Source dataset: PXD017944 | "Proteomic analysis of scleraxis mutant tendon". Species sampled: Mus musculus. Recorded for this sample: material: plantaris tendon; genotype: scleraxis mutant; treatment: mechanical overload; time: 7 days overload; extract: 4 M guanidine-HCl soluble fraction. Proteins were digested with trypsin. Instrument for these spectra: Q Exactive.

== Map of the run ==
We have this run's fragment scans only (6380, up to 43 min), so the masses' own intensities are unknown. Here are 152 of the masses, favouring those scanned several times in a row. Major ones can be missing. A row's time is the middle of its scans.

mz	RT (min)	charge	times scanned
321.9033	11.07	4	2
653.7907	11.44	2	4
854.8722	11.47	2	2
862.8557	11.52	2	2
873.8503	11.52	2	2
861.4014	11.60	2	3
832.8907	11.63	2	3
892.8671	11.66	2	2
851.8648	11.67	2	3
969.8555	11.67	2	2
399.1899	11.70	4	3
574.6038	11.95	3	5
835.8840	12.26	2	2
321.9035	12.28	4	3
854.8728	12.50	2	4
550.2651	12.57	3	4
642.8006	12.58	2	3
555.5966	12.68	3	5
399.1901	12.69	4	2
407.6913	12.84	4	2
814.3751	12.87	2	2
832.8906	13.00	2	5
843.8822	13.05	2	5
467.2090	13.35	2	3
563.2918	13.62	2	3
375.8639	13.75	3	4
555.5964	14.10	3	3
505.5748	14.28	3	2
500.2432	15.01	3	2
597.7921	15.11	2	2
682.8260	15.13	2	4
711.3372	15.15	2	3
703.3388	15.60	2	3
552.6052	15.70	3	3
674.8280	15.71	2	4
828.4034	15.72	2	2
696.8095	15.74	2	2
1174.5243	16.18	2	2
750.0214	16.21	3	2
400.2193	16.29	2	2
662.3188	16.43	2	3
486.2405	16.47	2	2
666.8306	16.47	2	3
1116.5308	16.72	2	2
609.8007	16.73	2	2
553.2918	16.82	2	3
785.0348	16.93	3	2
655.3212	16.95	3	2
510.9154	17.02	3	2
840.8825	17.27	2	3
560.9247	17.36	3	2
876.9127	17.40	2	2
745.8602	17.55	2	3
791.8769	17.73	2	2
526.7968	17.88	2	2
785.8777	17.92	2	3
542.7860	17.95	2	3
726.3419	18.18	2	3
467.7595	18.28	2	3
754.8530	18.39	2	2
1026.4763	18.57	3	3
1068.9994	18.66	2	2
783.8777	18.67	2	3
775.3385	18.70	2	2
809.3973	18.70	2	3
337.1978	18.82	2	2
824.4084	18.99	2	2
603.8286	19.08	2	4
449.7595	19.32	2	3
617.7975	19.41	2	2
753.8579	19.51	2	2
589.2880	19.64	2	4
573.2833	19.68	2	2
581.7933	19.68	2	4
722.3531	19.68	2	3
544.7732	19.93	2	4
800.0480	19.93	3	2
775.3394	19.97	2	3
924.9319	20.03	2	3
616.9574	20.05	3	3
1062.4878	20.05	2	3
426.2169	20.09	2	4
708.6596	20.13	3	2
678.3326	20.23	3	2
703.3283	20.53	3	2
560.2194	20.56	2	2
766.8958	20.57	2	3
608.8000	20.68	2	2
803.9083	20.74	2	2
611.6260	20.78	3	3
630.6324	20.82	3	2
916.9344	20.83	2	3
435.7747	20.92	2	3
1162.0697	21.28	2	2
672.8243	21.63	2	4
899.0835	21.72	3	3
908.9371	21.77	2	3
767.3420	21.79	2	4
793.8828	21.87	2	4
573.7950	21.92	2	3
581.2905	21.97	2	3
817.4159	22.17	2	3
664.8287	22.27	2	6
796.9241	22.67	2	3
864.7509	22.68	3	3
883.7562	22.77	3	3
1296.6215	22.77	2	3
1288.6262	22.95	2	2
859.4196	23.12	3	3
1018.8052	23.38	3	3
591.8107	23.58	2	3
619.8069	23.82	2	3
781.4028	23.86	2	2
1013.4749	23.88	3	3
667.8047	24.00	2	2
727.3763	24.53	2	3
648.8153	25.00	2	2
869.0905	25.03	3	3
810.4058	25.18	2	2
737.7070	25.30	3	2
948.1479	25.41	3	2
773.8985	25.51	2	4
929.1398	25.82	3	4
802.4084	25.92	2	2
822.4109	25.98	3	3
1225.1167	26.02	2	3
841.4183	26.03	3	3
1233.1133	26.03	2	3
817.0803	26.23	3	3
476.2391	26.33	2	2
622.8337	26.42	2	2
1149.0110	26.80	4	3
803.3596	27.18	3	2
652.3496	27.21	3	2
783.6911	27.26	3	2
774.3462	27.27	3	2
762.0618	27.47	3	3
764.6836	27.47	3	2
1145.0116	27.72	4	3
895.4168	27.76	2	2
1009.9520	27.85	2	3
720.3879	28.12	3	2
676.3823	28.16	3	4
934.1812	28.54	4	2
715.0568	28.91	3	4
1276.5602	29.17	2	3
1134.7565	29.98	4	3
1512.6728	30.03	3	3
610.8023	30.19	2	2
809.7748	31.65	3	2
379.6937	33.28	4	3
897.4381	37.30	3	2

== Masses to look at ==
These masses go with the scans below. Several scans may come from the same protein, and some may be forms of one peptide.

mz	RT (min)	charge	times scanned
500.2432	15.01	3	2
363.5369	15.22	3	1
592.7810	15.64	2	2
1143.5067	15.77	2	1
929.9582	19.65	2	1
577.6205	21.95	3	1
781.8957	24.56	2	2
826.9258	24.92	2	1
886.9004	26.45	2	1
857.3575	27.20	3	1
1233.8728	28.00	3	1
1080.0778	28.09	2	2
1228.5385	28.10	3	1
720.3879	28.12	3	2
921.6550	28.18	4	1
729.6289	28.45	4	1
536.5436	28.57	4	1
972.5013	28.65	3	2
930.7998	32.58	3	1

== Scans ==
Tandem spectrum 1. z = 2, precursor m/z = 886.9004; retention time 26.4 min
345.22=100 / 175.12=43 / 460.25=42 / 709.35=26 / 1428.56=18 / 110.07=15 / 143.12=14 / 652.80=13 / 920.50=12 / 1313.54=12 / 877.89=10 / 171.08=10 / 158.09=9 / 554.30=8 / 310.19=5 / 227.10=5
Ranked matches: {"WTISHFSFC[+57.0215]M[+15.9949]DGIR": "45%", "W[+15.9949]TISHFSFC[+57.0215]MDGIR": "10%"}
Same sequence; the site is what is uncertain.
Protein: Speckle-type BTB/POZ protein family member 3 (Spopfm3, E0CXI6), if the peptide is right
Peak labels, taking the likeliest candidate: 345.22 [y(3)], 175.12 [y(1)], 460.25 [y(4)], 1428.56 [b(11)], 110.07 [imm. H], 1313.54 [b(10)], 877.89 [precursor-H2O++], 158.09 [y(1)-NH3]

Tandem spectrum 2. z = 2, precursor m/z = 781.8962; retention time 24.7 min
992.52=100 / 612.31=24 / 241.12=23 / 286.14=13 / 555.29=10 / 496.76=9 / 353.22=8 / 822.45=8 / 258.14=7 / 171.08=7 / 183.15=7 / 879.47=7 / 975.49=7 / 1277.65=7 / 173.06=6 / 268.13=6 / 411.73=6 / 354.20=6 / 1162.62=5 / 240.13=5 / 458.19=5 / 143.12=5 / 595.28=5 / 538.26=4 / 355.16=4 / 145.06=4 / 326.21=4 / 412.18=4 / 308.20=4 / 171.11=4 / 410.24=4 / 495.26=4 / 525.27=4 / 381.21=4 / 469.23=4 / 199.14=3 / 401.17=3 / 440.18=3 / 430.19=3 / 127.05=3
Ranked matches: unassigned

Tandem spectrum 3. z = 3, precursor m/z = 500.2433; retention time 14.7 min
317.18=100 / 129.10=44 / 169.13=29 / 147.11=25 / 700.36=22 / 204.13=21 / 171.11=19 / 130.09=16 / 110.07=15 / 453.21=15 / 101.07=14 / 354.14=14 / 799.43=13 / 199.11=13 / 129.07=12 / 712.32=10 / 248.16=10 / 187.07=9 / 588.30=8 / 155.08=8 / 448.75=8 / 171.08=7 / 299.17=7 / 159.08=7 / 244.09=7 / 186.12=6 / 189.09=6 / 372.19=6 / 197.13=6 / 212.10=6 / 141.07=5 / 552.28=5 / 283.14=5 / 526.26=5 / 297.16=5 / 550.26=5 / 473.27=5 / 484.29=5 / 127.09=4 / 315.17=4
Ranked matches: {"GEKGEPGGAGADGVP[+15.9949]GK": "90%"}
Protein: Collagen alpha-1(III) chain (Col3a1, P08121)
Peak labels: 317.18 [y(3)], 129.10 [y(1)-H2O], 147.11 [y(1)], 204.13 [y(2)], 130.09 [y(1)-NH3], 101.07 [internal-GA-CO], 129.07 [internal-GA], 712.32 [b(8)], 187.07 [b(2)], 588.30 [y(6)], 155.08 [internal-PG], 171.08 [internal-P[+15.9949]G], 299.17 [y(3)-H2O], 159.08 [a(2)], 244.09 [internal-GAD], 186.12 [y(2)-H2O], 372.19 [b(4)], 212.10 [internal-PGG], 283.14 [internal-PGGA], 297.16 [b(3)-H2O], 473.27 [y(5)], 127.09 [internal-PG-CO], 315.17 [b(3)]

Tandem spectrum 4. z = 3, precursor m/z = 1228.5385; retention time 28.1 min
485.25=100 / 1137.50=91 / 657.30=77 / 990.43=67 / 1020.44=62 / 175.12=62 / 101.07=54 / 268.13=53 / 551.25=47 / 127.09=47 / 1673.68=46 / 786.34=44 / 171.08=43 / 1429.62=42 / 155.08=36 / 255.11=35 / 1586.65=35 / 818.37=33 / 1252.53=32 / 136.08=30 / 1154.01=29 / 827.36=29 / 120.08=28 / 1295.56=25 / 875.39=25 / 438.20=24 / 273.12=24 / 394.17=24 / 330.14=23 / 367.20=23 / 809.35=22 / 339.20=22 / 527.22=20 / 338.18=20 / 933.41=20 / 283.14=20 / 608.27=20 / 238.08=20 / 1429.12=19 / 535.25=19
Ranked matches: {"GSQGSQGPAGPP[+15.9949]GP[+15.9949]P[+15.9949]GPP[+15.9949]GPP[+15.9949]GVSGGGYDFGFEGDFYR": "20%", "GSQGSQGPAGP[+15.9949]P[+15.9949]GPP[+15.9949]GPP[+15.9949]GPP[+15.9949]GVSGGGYDFGFEGDFYR": "5%"}
Same sequence; the site is what is uncertain.
Protein: Collagen alpha-2(I) chain (Col1a2, Q01149), if the peptide is right
Peak labels, taking the likeliest candidate: 485.25 [y(3)], 1137.50 [y(9)], 657.30 [y(5)], 990.43 [y(8)], 1020.44 [y(19)++], 175.12 [y(1)], 101.07 [imm. Q], 268.13 [internal-GPP[+15.9949]], 551.25 [internal-PP[+15.9949]GP[+15.9949]P[+15.9949]G], 127.09 [internal-GP-CO], 1673.68 [y(15)], 786.34 [y(6)], 171.08 [internal-P[+15.9949]G], 1429.62 [y(28)++ isotope], 155.08 [internal-GP], 255.11 [b(3)-H2O], 1586.65 [y(14)], 1252.53 [y(10)], 136.08 [imm. Y], 1154.01 [y(22)++], 827.36 [b(10)], 120.08 [imm. F], 1295.56 [y(25)++], 438.20 [internal-P[+15.9949]GPP[+15.9949]G], 273.12 [b(3)], 330.14 [b(4)], 367.20 [internal-PP[+15.9949]GV], 809.35 [b(10)-H2O], 527.22 [b(6)-H2O], 338.18 [y(2)], 933.41 [y(7)], 283.14 [internal-QGP], 1429.12 [y(28)++], 535.25 [internal-P[+15.9949]GPP[+15.9949]GP]

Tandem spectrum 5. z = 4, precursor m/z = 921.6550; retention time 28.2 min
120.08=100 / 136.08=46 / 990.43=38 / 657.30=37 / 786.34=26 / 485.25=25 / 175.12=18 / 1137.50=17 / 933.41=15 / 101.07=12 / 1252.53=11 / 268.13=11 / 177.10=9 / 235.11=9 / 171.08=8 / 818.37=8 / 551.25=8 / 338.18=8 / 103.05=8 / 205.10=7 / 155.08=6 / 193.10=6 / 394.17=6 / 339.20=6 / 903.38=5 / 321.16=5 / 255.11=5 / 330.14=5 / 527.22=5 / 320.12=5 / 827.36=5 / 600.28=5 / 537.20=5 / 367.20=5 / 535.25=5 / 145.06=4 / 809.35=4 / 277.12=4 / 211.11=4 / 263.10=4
Ranked matches: {"GSQGSQGPAGP[+15.9949]P[+15.9949]GPP[+15.9949]GPP[+15.9949]GPP[+15.9949]GVSGGGYDFGFEGDFYR": "5%", "GSQGSQGPAGPP[+15.9949]GP[+15.9949]P[+15.9949]GPP[+15.9949]GPP[+15.9949]GVSGGGYDFGFEGDFYR": "5%", "GSQGSQGPAGPP[+15.9949]GPP[+15.9949]GP[+15.9949]P[+15.9949]GPP[+15.9949]GVSGGGYDFGFEGDFYR": "5%", "GSQGSQGPAGPP[+15.9949]GPP[+15.9949]GPP[+15.9949]GP[+15.9949]P[+15.9949]GVSGGGYDFGFEGDFYR": "5%"}
Same sequence; the site is what is uncertain.
Protein: Collagen alpha-2(I) chain (Col1a2, Q01149), if the peptide is right
Peak labels, taking the likeliest candidate: 120.08 [imm. F], 136.08 [imm. Y], 990.43 [y(8)], 657.30 [y(5)], 786.34 [y(6)], 485.25 [y(3)], 175.12 [y(1)], 1137.50 [y(9)], 933.41 [y(7)], 101.07 [imm. Q], 1252.53 [y(10)], 268.13 [internal-P[+15.9949]GP], 177.10 [internal-FG-CO], 235.11 [internal-DF-CO], 171.08 [internal-GP[+15.9949]], 551.25 [internal-P[+15.9949]P[+15.9949]GPP[+15.9949]G], 338.18 [y(2)], 205.10 [internal-FG], 155.08 [internal-GP], 321.16 [y(2)-NH3], 255.11 [b(3)-H2O], 330.14 [b(4)], 527.22 [b(6)-H2O], 320.12 [internal-DFG], 827.36 [b(10)], 600.28 [y(4)], 367.20 [internal-PP[+15.9949]GV], 535.25 [internal-P[+15.9949]GPP[+15.9949]GP], 145.06 [b(2)], 809.35 [b(10)-H2O], 277.12 [internal-FE], 211.11 [internal-PP[+15.9949]], 263.10 [internal-DF]

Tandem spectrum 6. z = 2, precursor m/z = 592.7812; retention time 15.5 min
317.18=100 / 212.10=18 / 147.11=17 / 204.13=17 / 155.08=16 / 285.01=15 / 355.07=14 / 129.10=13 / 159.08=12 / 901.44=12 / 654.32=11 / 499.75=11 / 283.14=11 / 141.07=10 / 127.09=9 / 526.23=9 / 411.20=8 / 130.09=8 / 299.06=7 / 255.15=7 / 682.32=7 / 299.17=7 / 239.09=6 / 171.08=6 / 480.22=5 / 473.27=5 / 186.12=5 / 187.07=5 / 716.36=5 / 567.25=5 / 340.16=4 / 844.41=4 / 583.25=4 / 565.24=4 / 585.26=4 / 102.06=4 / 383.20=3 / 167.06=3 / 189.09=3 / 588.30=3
Relative to scan 3, this peptide measures about 314.16 Da lighter. Shared peaks include that scan's b(2), y(1), y(2), y(3), y(5) and y(6).
Ranked matches: {"GEPGGAGADGVP[+15.9949]GK": "90%"}
Protein: Collagen alpha-1(III) chain (Col3a1, P08121)
Peak labels: 317.18 [y(3)], 212.10 [internal-PGG], 147.11 [y(1)], 204.13 [y(2)], 155.08 [internal-PG], 129.10 [y(1)-H2O], 159.08 [a(2)], 901.44 [y(11)], 499.75 [y(12)++], 283.14 [internal-PGGA], 127.09 [internal-PG-CO], 526.23 [b(7)], 411.20 [internal-PGGAGA], 130.09 [y(1)-NH3], 299.17 [y(3)-H2O], 171.08 [internal-P[+15.9949]G], 473.27 [y(5)], 186.12 [y(2)-H2O], 187.07 [b(2)], 716.36 [y(8)], 340.16 [internal-PGGAG], 844.41 [y(10)], 102.06 [imm. E], 588.30 [y(6)]

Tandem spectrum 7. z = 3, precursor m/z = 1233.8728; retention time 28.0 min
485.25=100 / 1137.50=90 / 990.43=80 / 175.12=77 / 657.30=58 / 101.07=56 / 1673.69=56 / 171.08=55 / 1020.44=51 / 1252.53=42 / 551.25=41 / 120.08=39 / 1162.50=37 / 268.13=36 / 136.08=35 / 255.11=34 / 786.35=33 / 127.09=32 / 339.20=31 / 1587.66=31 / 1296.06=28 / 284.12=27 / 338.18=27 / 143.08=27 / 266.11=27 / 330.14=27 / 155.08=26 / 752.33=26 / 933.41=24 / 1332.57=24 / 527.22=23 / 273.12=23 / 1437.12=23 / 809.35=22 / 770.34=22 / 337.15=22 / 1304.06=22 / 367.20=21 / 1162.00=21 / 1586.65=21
Ranked matches: {"GSQGSQGPAGPP[+15.9949]GP[+15.9949]P[+15.9949]GP[+15.9949]P[+15.9949]GPP[+15.9949]GVSGGGYDFGFEGDFYR": "15%", "GSQGSQGPAGP[+15.9949]P[+15.9949]GPP[+15.9949]GP[+15.9949]P[+15.9949]GPP[+15.9949]GVSGGGYDFGFEGDFYR": "15%"}
Same sequence; the site is what is uncertain.
Protein: Collagen alpha-2(I) chain (Col1a2, Q01149), if the peptide is right
Peak labels, taking the likeliest candidate: 485.25 [y(3)], 1137.50 [y(9)], 990.43 [y(8)], 175.12 [y(1)], 657.30 [y(5)], 101.07 [imm. Q], 1673.69 [y(15)], 171.08 [internal-P[+15.9949]G], 1020.44 [y(19)++], 1252.53 [y(10)], 551.25 [internal-PP[+15.9949]GP[+15.9949]P[+15.9949]G], 120.08 [imm. F], 1162.50 [y(22)++ isotope], 268.13 [internal-GPP[+15.9949]], 136.08 [imm. Y], 255.11 [b(3)-H2O], 786.35 [y(6)], 127.09 [internal-GP-CO], 1587.66 [y(14) isotope], 284.12 [internal-P[+15.9949]GP[+15.9949]], 338.18 [y(2)], 143.08 [internal-P[+15.9949]G-CO], 330.14 [b(4)], 155.08 [internal-GP], 752.33 [b(9)-H2O], 933.41 [y(7)], 527.22 [b(6)-H2O], 273.12 [b(3)], 1437.12 [y(28)++], 809.35 [b(10)-H2O], 770.34 [b(9)], 367.20 [internal-PP[+15.9949]GV], 1162.00 [y(22)++], 1586.65 [y(14)]

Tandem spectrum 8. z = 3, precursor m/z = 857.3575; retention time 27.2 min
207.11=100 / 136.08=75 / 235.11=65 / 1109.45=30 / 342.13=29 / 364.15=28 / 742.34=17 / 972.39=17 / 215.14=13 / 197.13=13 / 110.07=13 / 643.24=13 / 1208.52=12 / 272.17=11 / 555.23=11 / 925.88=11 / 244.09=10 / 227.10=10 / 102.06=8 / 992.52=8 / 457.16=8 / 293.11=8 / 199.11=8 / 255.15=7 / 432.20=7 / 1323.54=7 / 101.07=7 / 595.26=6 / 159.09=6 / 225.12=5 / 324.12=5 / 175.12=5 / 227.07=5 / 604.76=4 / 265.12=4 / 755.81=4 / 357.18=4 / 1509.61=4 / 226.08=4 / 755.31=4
Ranked matches: {"AYEIQDPEDWDVHDDFYC[+57.0215]PR": "99%"}
Protein: Keratocan (Kera, O35367)
Peak labels: 207.11 [a(2)], 136.08 [imm. Y], 235.11 [b(2)], 1109.45 [y(8)], 342.13 [internal-DPE], 364.15 [b(3)], 742.34 [y(5)], 972.39 [y(7)], 110.07 [imm. H], 643.24 [internal-PEDWD], 1208.52 [y(9)], 272.17 [y(2)], 555.23 [y(8)++], 925.88 [y(14)++], 244.09 [internal-QD], 227.10 [internal-PE], 102.06 [imm. E], 457.16 [internal-DPED], 293.11 [internal-YE], 199.11 [internal-PE-CO], 255.15 [y(2)-NH3], 432.20 [y(3)], 1323.54 [y(10)], 101.07 [imm. Q], 595.26 [y(4)], 159.09 [imm. W], 324.12 [internal-DPE-H2O], 175.12 [y(1)], 604.76 [y(9)++], 265.12 [internal-YE-CO], 755.81 [y(11)++ isotope], 357.18 [internal-IQD], 1509.61 [y(11)], 755.31 [y(11)++]

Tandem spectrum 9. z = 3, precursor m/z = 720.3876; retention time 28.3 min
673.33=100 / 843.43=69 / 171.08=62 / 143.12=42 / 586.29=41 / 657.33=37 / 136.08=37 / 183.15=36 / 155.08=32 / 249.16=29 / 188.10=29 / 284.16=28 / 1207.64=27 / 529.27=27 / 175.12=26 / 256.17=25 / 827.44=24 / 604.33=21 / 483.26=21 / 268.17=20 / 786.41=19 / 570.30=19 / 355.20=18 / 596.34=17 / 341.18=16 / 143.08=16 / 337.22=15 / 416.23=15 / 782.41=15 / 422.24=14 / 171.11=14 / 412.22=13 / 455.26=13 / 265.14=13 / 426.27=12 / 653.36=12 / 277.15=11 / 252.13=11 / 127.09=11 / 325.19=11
Ranked matches: {"GLP[+15.9949]GIAGALGEPGPLGISGP[+15.9949]P[+15.9949]GAR": "65%"}
Protein: Collagen alpha-2(I) chain (Col1a2, Q01149), if the peptide is right
Peak labels: 673.33 [y(7)], 843.43 [y(9)], 171.08 [internal-P[+15.9949]G], 143.12 [a(2)], 586.29 [y(6)], 155.08 [internal-PG], 284.16 [b(3)], 1207.64 [y(13)], 529.27 [y(5)], 175.12 [y(1)], 256.17 [a(3)], 604.33 [y(13)++], 483.26 [internal-P[+15.9949]GIAGA], 268.17 [internal-GPL], 786.41 [y(8)], 355.20 [internal-P[+15.9949]GIA], 341.18 [b(4)], 143.08 [internal-P[+15.9949]G-CO], 416.23 [y(4)], 422.24 [internal-PGPLG], 171.11 [b(2)], 412.22 [internal-P[+15.9949]GIAG], 265.14 [y(5)++], 653.36 [b(8)], 252.13 [internal-PGP], 127.09 [internal-PG-CO], 325.19 [internal-GPLG]

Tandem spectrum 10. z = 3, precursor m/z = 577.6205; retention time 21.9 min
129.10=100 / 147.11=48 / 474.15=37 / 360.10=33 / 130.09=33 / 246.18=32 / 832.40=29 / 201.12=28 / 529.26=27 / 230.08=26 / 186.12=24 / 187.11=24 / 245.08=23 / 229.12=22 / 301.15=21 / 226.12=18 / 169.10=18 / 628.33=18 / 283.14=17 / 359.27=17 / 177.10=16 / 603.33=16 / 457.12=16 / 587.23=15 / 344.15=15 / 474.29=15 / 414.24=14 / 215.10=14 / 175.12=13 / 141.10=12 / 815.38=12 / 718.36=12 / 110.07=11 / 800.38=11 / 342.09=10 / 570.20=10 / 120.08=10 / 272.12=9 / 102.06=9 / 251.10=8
Ranked matches: no reliable match

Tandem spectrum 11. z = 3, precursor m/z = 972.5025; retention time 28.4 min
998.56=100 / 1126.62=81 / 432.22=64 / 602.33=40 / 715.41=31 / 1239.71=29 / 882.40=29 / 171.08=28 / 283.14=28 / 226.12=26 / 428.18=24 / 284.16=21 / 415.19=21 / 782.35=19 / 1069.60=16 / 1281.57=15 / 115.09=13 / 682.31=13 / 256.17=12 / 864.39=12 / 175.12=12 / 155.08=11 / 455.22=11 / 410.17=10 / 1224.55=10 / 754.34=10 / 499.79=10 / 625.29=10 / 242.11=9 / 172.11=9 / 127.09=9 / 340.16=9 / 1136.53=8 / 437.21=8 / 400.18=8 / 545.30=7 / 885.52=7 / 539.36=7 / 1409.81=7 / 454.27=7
Ranked matches: {"GPSGEPGTAGAP[+15.9949]GTAGPQGLLGAP[+15.9949]GILGLP[+15.9949]GSR": "70%"}
Protein: Collagen alpha-2(I) chain (Col1a2, Q01149), if the peptide is right
Peak labels: 998.56 [y(10)], 1126.62 [y(12)], 432.22 [y(4)], 602.33 [y(6)], 715.41 [y(7)], 1239.71 [y(13)], 882.40 [b(11)], 171.08 [internal-P[+15.9949]G], 283.14 [internal-GPQ], 226.12 [internal-PQ], 428.18 [b(5)], 284.16 [internal-P[+15.9949]GI], 415.19 [y(4)-NH3], 1069.60 [y(11)], 1281.57 [b(16)], 864.39 [b(11)-H2O], 175.12 [y(1)], 155.08 [b(2)], 455.22 [internal-PGTAGA], 410.17 [b(5)-H2O], 1224.55 [b(15)], 754.34 [b(9)], 499.79 [y(10)++], 242.11 [b(3)], 127.09 [a(2)], 340.16 [internal-GPQG], 400.18 [a(5)], 545.30 [y(5)], 885.52 [y(9)], 1409.81 [y(15)], 454.27 [internal-P[+15.9949]GILG]

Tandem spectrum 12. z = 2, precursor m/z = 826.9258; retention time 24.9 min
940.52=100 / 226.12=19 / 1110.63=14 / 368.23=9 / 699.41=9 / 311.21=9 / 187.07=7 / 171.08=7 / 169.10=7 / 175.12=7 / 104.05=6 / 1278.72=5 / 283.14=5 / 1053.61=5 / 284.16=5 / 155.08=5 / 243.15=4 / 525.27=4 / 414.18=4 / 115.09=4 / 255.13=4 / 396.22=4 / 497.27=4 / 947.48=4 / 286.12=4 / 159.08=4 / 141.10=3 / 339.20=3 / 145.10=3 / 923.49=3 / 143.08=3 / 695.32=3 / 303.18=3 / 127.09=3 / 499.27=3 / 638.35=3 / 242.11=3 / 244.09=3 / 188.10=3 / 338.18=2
Ranked matches: no reliable match

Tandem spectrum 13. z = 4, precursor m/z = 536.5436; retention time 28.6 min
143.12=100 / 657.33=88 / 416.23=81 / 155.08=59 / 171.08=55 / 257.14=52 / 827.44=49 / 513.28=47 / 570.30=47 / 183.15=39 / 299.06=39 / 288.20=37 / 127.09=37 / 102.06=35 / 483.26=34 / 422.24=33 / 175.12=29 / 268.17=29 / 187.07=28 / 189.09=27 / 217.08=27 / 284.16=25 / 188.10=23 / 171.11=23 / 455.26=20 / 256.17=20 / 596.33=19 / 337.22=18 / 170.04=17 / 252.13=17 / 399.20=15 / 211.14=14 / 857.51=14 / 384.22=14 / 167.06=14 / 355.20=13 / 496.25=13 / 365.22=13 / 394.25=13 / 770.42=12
Ranked matches: {"GLP[+15.9949]GIAGALGEPGPLGISGPP[+15.9949]GAR": "25%", "GLPGIAGALGEP[+15.9949]GPLGISGPP[+15.9949]GAR": "5%"}
Same sequence; the site is what is uncertain.
Protein: Collagen alpha-2(I) chain (Col1a2, Q01149), if the peptide is right
Peak labels, taking the likeliest candidate: 143.12 [a(2)], 657.33 [y(7)], 416.23 [y(4)], 155.08 [internal-PG], 171.08 [internal-P[+15.9949]G], 257.14 [y(5)++], 827.44 [y(9)], 513.28 [y(5)], 570.30 [y(6)], 183.15 [internal-PL-CO], 127.09 [internal-PG-CO], 102.06 [imm. E], 483.26 [internal-P[+15.9949]GIAGA], 422.24 [internal-PGPLG], 175.12 [y(1)], 268.17 [internal-GPL], 187.07 [internal-GE], 284.16 [b(3)], 171.11 [b(2)], 256.17 [a(3)], 596.33 [y(13)++], 252.13 [internal-PGP], 399.20 [y(4)-NH3], 211.14 [internal-PL], 355.20 [internal-P[+15.9949]GIA], 496.25 [y(5)-NH3], 365.22 [internal-PGPL], 770.42 [y(8)]

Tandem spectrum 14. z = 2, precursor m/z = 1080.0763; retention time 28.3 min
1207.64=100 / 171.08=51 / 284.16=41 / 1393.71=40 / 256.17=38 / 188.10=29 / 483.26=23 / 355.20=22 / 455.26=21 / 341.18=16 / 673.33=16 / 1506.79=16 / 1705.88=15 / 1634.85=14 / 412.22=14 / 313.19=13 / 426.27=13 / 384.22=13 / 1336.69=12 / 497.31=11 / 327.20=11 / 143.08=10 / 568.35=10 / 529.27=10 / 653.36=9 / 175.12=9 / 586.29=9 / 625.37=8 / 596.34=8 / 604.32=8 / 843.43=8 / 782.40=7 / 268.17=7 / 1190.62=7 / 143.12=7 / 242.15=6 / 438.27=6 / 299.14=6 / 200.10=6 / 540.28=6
Ranked matches: {"GLP[+15.9949]GIAGALGEPGPLGISGP[+15.9949]P[+15.9949]GAR": "65%"}
Protein: Collagen alpha-2(I) chain (Col1a2, Q01149), if the peptide is right
Peak labels: 1207.64 [y(13)], 171.08 [internal-P[+15.9949]G], 284.16 [b(3)], 1393.71 [y(15)], 256.17 [a(3)], 483.26 [internal-P[+15.9949]GIAGA], 355.20 [internal-P[+15.9949]GIA], 341.18 [b(4)], 673.33 [y(7)], 1506.79 [y(16)], 1705.88 [y(19)], 1634.85 [y(18)], 412.22 [internal-P[+15.9949]GIAG], 313.19 [a(4)], 1336.69 [y(14)], 143.08 [internal-P[+15.9949]G-CO], 529.27 [y(5)], 653.36 [b(8)], 175.12 [y(1)], 586.29 [y(6)], 625.37 [a(8)], 604.32 [y(13)++], 843.43 [y(9)], 268.17 [internal-GPL], 1190.62 [y(13)-NH3], 143.12 [a(2)], 242.15 [internal-GIA], 200.10 [internal-AGA]

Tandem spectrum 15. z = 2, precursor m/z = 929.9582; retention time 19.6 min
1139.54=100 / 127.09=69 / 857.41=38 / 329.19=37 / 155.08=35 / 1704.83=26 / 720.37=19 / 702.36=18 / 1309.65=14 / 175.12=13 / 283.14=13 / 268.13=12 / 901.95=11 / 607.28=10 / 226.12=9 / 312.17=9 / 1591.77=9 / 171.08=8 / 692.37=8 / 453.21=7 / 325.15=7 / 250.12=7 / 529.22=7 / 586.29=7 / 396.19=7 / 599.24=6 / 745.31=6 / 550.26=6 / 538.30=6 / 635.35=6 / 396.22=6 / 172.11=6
Ranked matches: {"GPP[+15.9949]GPQGLPGQP[+15.9949]GTAGEPGR": "75%"}
Protein: Collagen alpha-1(III) chain (Col3a1, P08121), if the peptide is right
Peak labels: 1139.54 [y(12)], 127.09 [a(2)], 857.41 [y(9)], 329.19 [y(3)], 155.08 [b(2)], 1704.83 [y(18)], 720.37 [b(8)], 702.36 [b(8)-H2O], 1309.65 [y(14)], 175.12 [y(1)], 283.14 [internal-GPQ], 268.13 [b(3)], 607.28 [b(7)], 226.12 [internal-PQ], 312.17 [y(3)-NH3], 1591.77 [y(17)], 171.08 [internal-P[+15.9949]G], 692.37 [a(8)], 453.21 [internal-P[+15.9949]GPQG], 325.15 [b(4)], 250.12 [b(3)-H2O], 529.22 [internal-P[+15.9949]GTAGE], 586.29 [y(6)], 396.19 [internal-P[+15.9949]GPQ], 550.26 [b(6)], 396.22 [internal-PQGL]

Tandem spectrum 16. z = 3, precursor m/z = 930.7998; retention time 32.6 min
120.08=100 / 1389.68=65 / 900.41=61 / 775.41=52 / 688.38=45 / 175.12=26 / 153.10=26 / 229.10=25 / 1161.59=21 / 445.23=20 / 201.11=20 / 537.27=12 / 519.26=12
Ranked matches: {"APGPVDAYEIQFIPMTEGVSPPFTAR": "90%"}
Protein: Tenascin XB (Tnxb, A0A5F8MPH8)
Peak labels: 120.08 [imm. F], 1389.68 [y(13)], 900.41 [b(9)], 775.41 [y(7)], 688.38 [y(6)], 175.12 [y(1)], 229.10 [internal-PM], 1161.59 [y(11)], 201.11 [internal-PM-CO], 537.27 [b(6)], 519.26 [b(6)-H2O]

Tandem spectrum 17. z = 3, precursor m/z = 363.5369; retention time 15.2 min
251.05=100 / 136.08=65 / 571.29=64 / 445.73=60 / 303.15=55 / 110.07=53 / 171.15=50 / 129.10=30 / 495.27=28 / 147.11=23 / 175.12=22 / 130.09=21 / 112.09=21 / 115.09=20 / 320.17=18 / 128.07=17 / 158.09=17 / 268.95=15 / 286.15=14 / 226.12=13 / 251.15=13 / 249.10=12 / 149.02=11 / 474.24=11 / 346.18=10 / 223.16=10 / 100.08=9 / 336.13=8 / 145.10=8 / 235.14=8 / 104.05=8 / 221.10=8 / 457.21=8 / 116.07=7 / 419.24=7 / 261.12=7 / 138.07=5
Ranked matches: {"VVYRPQGGGR": "99%"}
Protein: Collagen alpha-1(XII) chain (Col12a1, Q60847)
Peak labels: 136.08 [imm. Y], 571.29 [y(6)], 445.73 [y(8)++], 171.15 [a(2)], 495.27 [y(9)++], 175.12 [y(1)], 112.09 [imm. R-NH3], 320.17 [internal-YR], 158.09 [y(1)-NH3], 286.15 [y(6)++], 226.12 [internal-PQ], 474.24 [y(5)], 346.18 [y(4)], 457.21 [y(5)-NH3], 419.24 [internal-VYR]

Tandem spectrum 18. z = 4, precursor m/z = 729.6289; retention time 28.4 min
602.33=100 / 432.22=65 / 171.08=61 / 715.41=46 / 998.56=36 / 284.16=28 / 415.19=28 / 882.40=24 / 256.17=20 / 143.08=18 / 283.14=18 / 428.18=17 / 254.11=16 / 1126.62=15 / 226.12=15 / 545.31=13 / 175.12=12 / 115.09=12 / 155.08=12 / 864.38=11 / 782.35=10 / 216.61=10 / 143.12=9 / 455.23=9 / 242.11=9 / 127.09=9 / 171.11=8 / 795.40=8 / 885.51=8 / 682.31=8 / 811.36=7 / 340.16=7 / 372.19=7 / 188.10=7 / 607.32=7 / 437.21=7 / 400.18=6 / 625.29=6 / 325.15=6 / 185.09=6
Ranked matches: {"GPSGEPGTAGAP[+15.9949]GTAGPQGLLGAP[+15.9949]GILGLP[+15.9949]GSR": "35%"}
Protein: Collagen alpha-2(I) chain (Col1a2, Q01149), if the peptide is right
Peak labels: 602.33 [y(6)], 432.22 [y(4)], 171.08 [internal-P[+15.9949]G], 715.41 [y(7)], 998.56 [y(10)], 284.16 [internal-P[+15.9949]GI], 415.19 [y(4)-NH3], 882.40 [b(11)], 143.08 [internal-P[+15.9949]G-CO], 283.14 [internal-GPQ], 428.18 [b(5)], 1126.62 [y(12)], 226.12 [internal-PQ], 545.31 [y(5)], 175.12 [y(1)], 155.08 [b(2)], 864.38 [b(11)-H2O], 216.61 [y(4)++], 143.12 [internal-GL-CO], 455.23 [internal-PGTAGA], 242.11 [b(3)], 127.09 [a(2)], 171.11 [internal-GL], 885.51 [y(9)], 811.36 [b(10)], 340.16 [internal-GPQG], 400.18 [a(5)], 185.09 [internal-PS]

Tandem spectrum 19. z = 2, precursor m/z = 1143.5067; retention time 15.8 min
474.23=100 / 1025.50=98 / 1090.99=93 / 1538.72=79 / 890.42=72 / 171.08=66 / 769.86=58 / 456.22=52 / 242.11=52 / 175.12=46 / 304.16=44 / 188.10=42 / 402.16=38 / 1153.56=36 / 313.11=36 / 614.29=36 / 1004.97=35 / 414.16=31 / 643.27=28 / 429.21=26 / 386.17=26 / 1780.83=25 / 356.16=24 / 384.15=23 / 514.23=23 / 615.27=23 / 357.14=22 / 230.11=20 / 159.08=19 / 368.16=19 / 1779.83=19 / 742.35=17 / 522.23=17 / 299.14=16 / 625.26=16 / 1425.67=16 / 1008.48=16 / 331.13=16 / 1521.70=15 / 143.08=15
Ranked matches: not identified

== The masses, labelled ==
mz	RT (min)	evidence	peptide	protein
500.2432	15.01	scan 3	GEKGEPGGAGADGVP[+15.9949]GK	Col3a1
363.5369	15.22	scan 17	VVYRPQGGGR	Col12a1
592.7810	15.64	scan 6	GEPGGAGADGVP[+15.9949]GK	Col3a1
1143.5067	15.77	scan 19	unlabelled	-
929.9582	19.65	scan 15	GPP[+15.9949]GPQGLPGQP[+15.9949]GTAGEPGR (uncertain)	Col3a1, if the peptide is right
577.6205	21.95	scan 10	unlabelled	-
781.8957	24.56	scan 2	unlabelled	-
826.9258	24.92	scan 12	unlabelled	-
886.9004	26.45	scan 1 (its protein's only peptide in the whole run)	WTISHFSFC[+57.0215]M[+15.9949]DGIR (only a guess)	Spopfm3, if the peptide is right (rests on one peptide)
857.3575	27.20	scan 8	AYEIQDPEDWDVHDDFYC[+57.0215]PR	Kera
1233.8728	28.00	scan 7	GSQGSQGPAGPP[+15.9949]GP[+15.9949]P[+15.9949]GP[+15.9949]P[+15.9949]GPP[+15.9949]GVSGGGYDFGFEGDFYR (only a guess)	Col1a2, if the peptide is right
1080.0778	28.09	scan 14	GLP[+15.9949]GIAGALGEPGPLGISGP[+15.9949]P[+15.9949]GAR (uncertain)	Col1a2, if the peptide is right
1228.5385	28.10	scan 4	GSQGSQGPAGPP[+15.9949]GP[+15.9949]P[+15.9949]GPP[+15.9949]GPP[+15.9949]GVSGGGYDFGFEGDFYR (only a guess)	Col1a2, if the peptide is right
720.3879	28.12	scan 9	GLP[+15.9949]GIAGALGEPGPLGISGP[+15.9949]P[+15.9949]GAR (uncertain)	Col1a2, if the peptide is right
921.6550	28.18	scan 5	GSQGSQGPAGP[+15.9949]P[+15.9949]GPP[+15.9949]GPP[+15.9949]GPP[+15.9949]GVSGGGYDFGFEGDFYR (only a guess)	Col1a2, if the peptide is right
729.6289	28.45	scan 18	GPSGEPGTAGAP[+15.9949]GTAGPQGLLGAP[+15.9949]GILGLP[+15.9949]GSR (only a guess)	Col1a2, if the peptide is right
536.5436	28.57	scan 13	GLP[+15.9949]GIAGALGEPGPLGISGPP[+15.9949]GAR (only a guess)	Col1a2, if the peptide is right
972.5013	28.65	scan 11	GPSGEPGTAGAP[+15.9949]GTAGPQGLLGAP[+15.9949]GILGLP[+15.9949]GSR (uncertain)	Col1a2, if the peptide is right
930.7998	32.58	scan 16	APGPVDAYEIQFIPMTEGVSPPFTAR	Tnxb

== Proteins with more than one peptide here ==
- Scans 3 and 6: 2 peptides of Collagen alpha-1(III) chain (Col3a1, P08121). These scans cover residues 740-756 of its 1464 residues. Scan 15 may belong here too.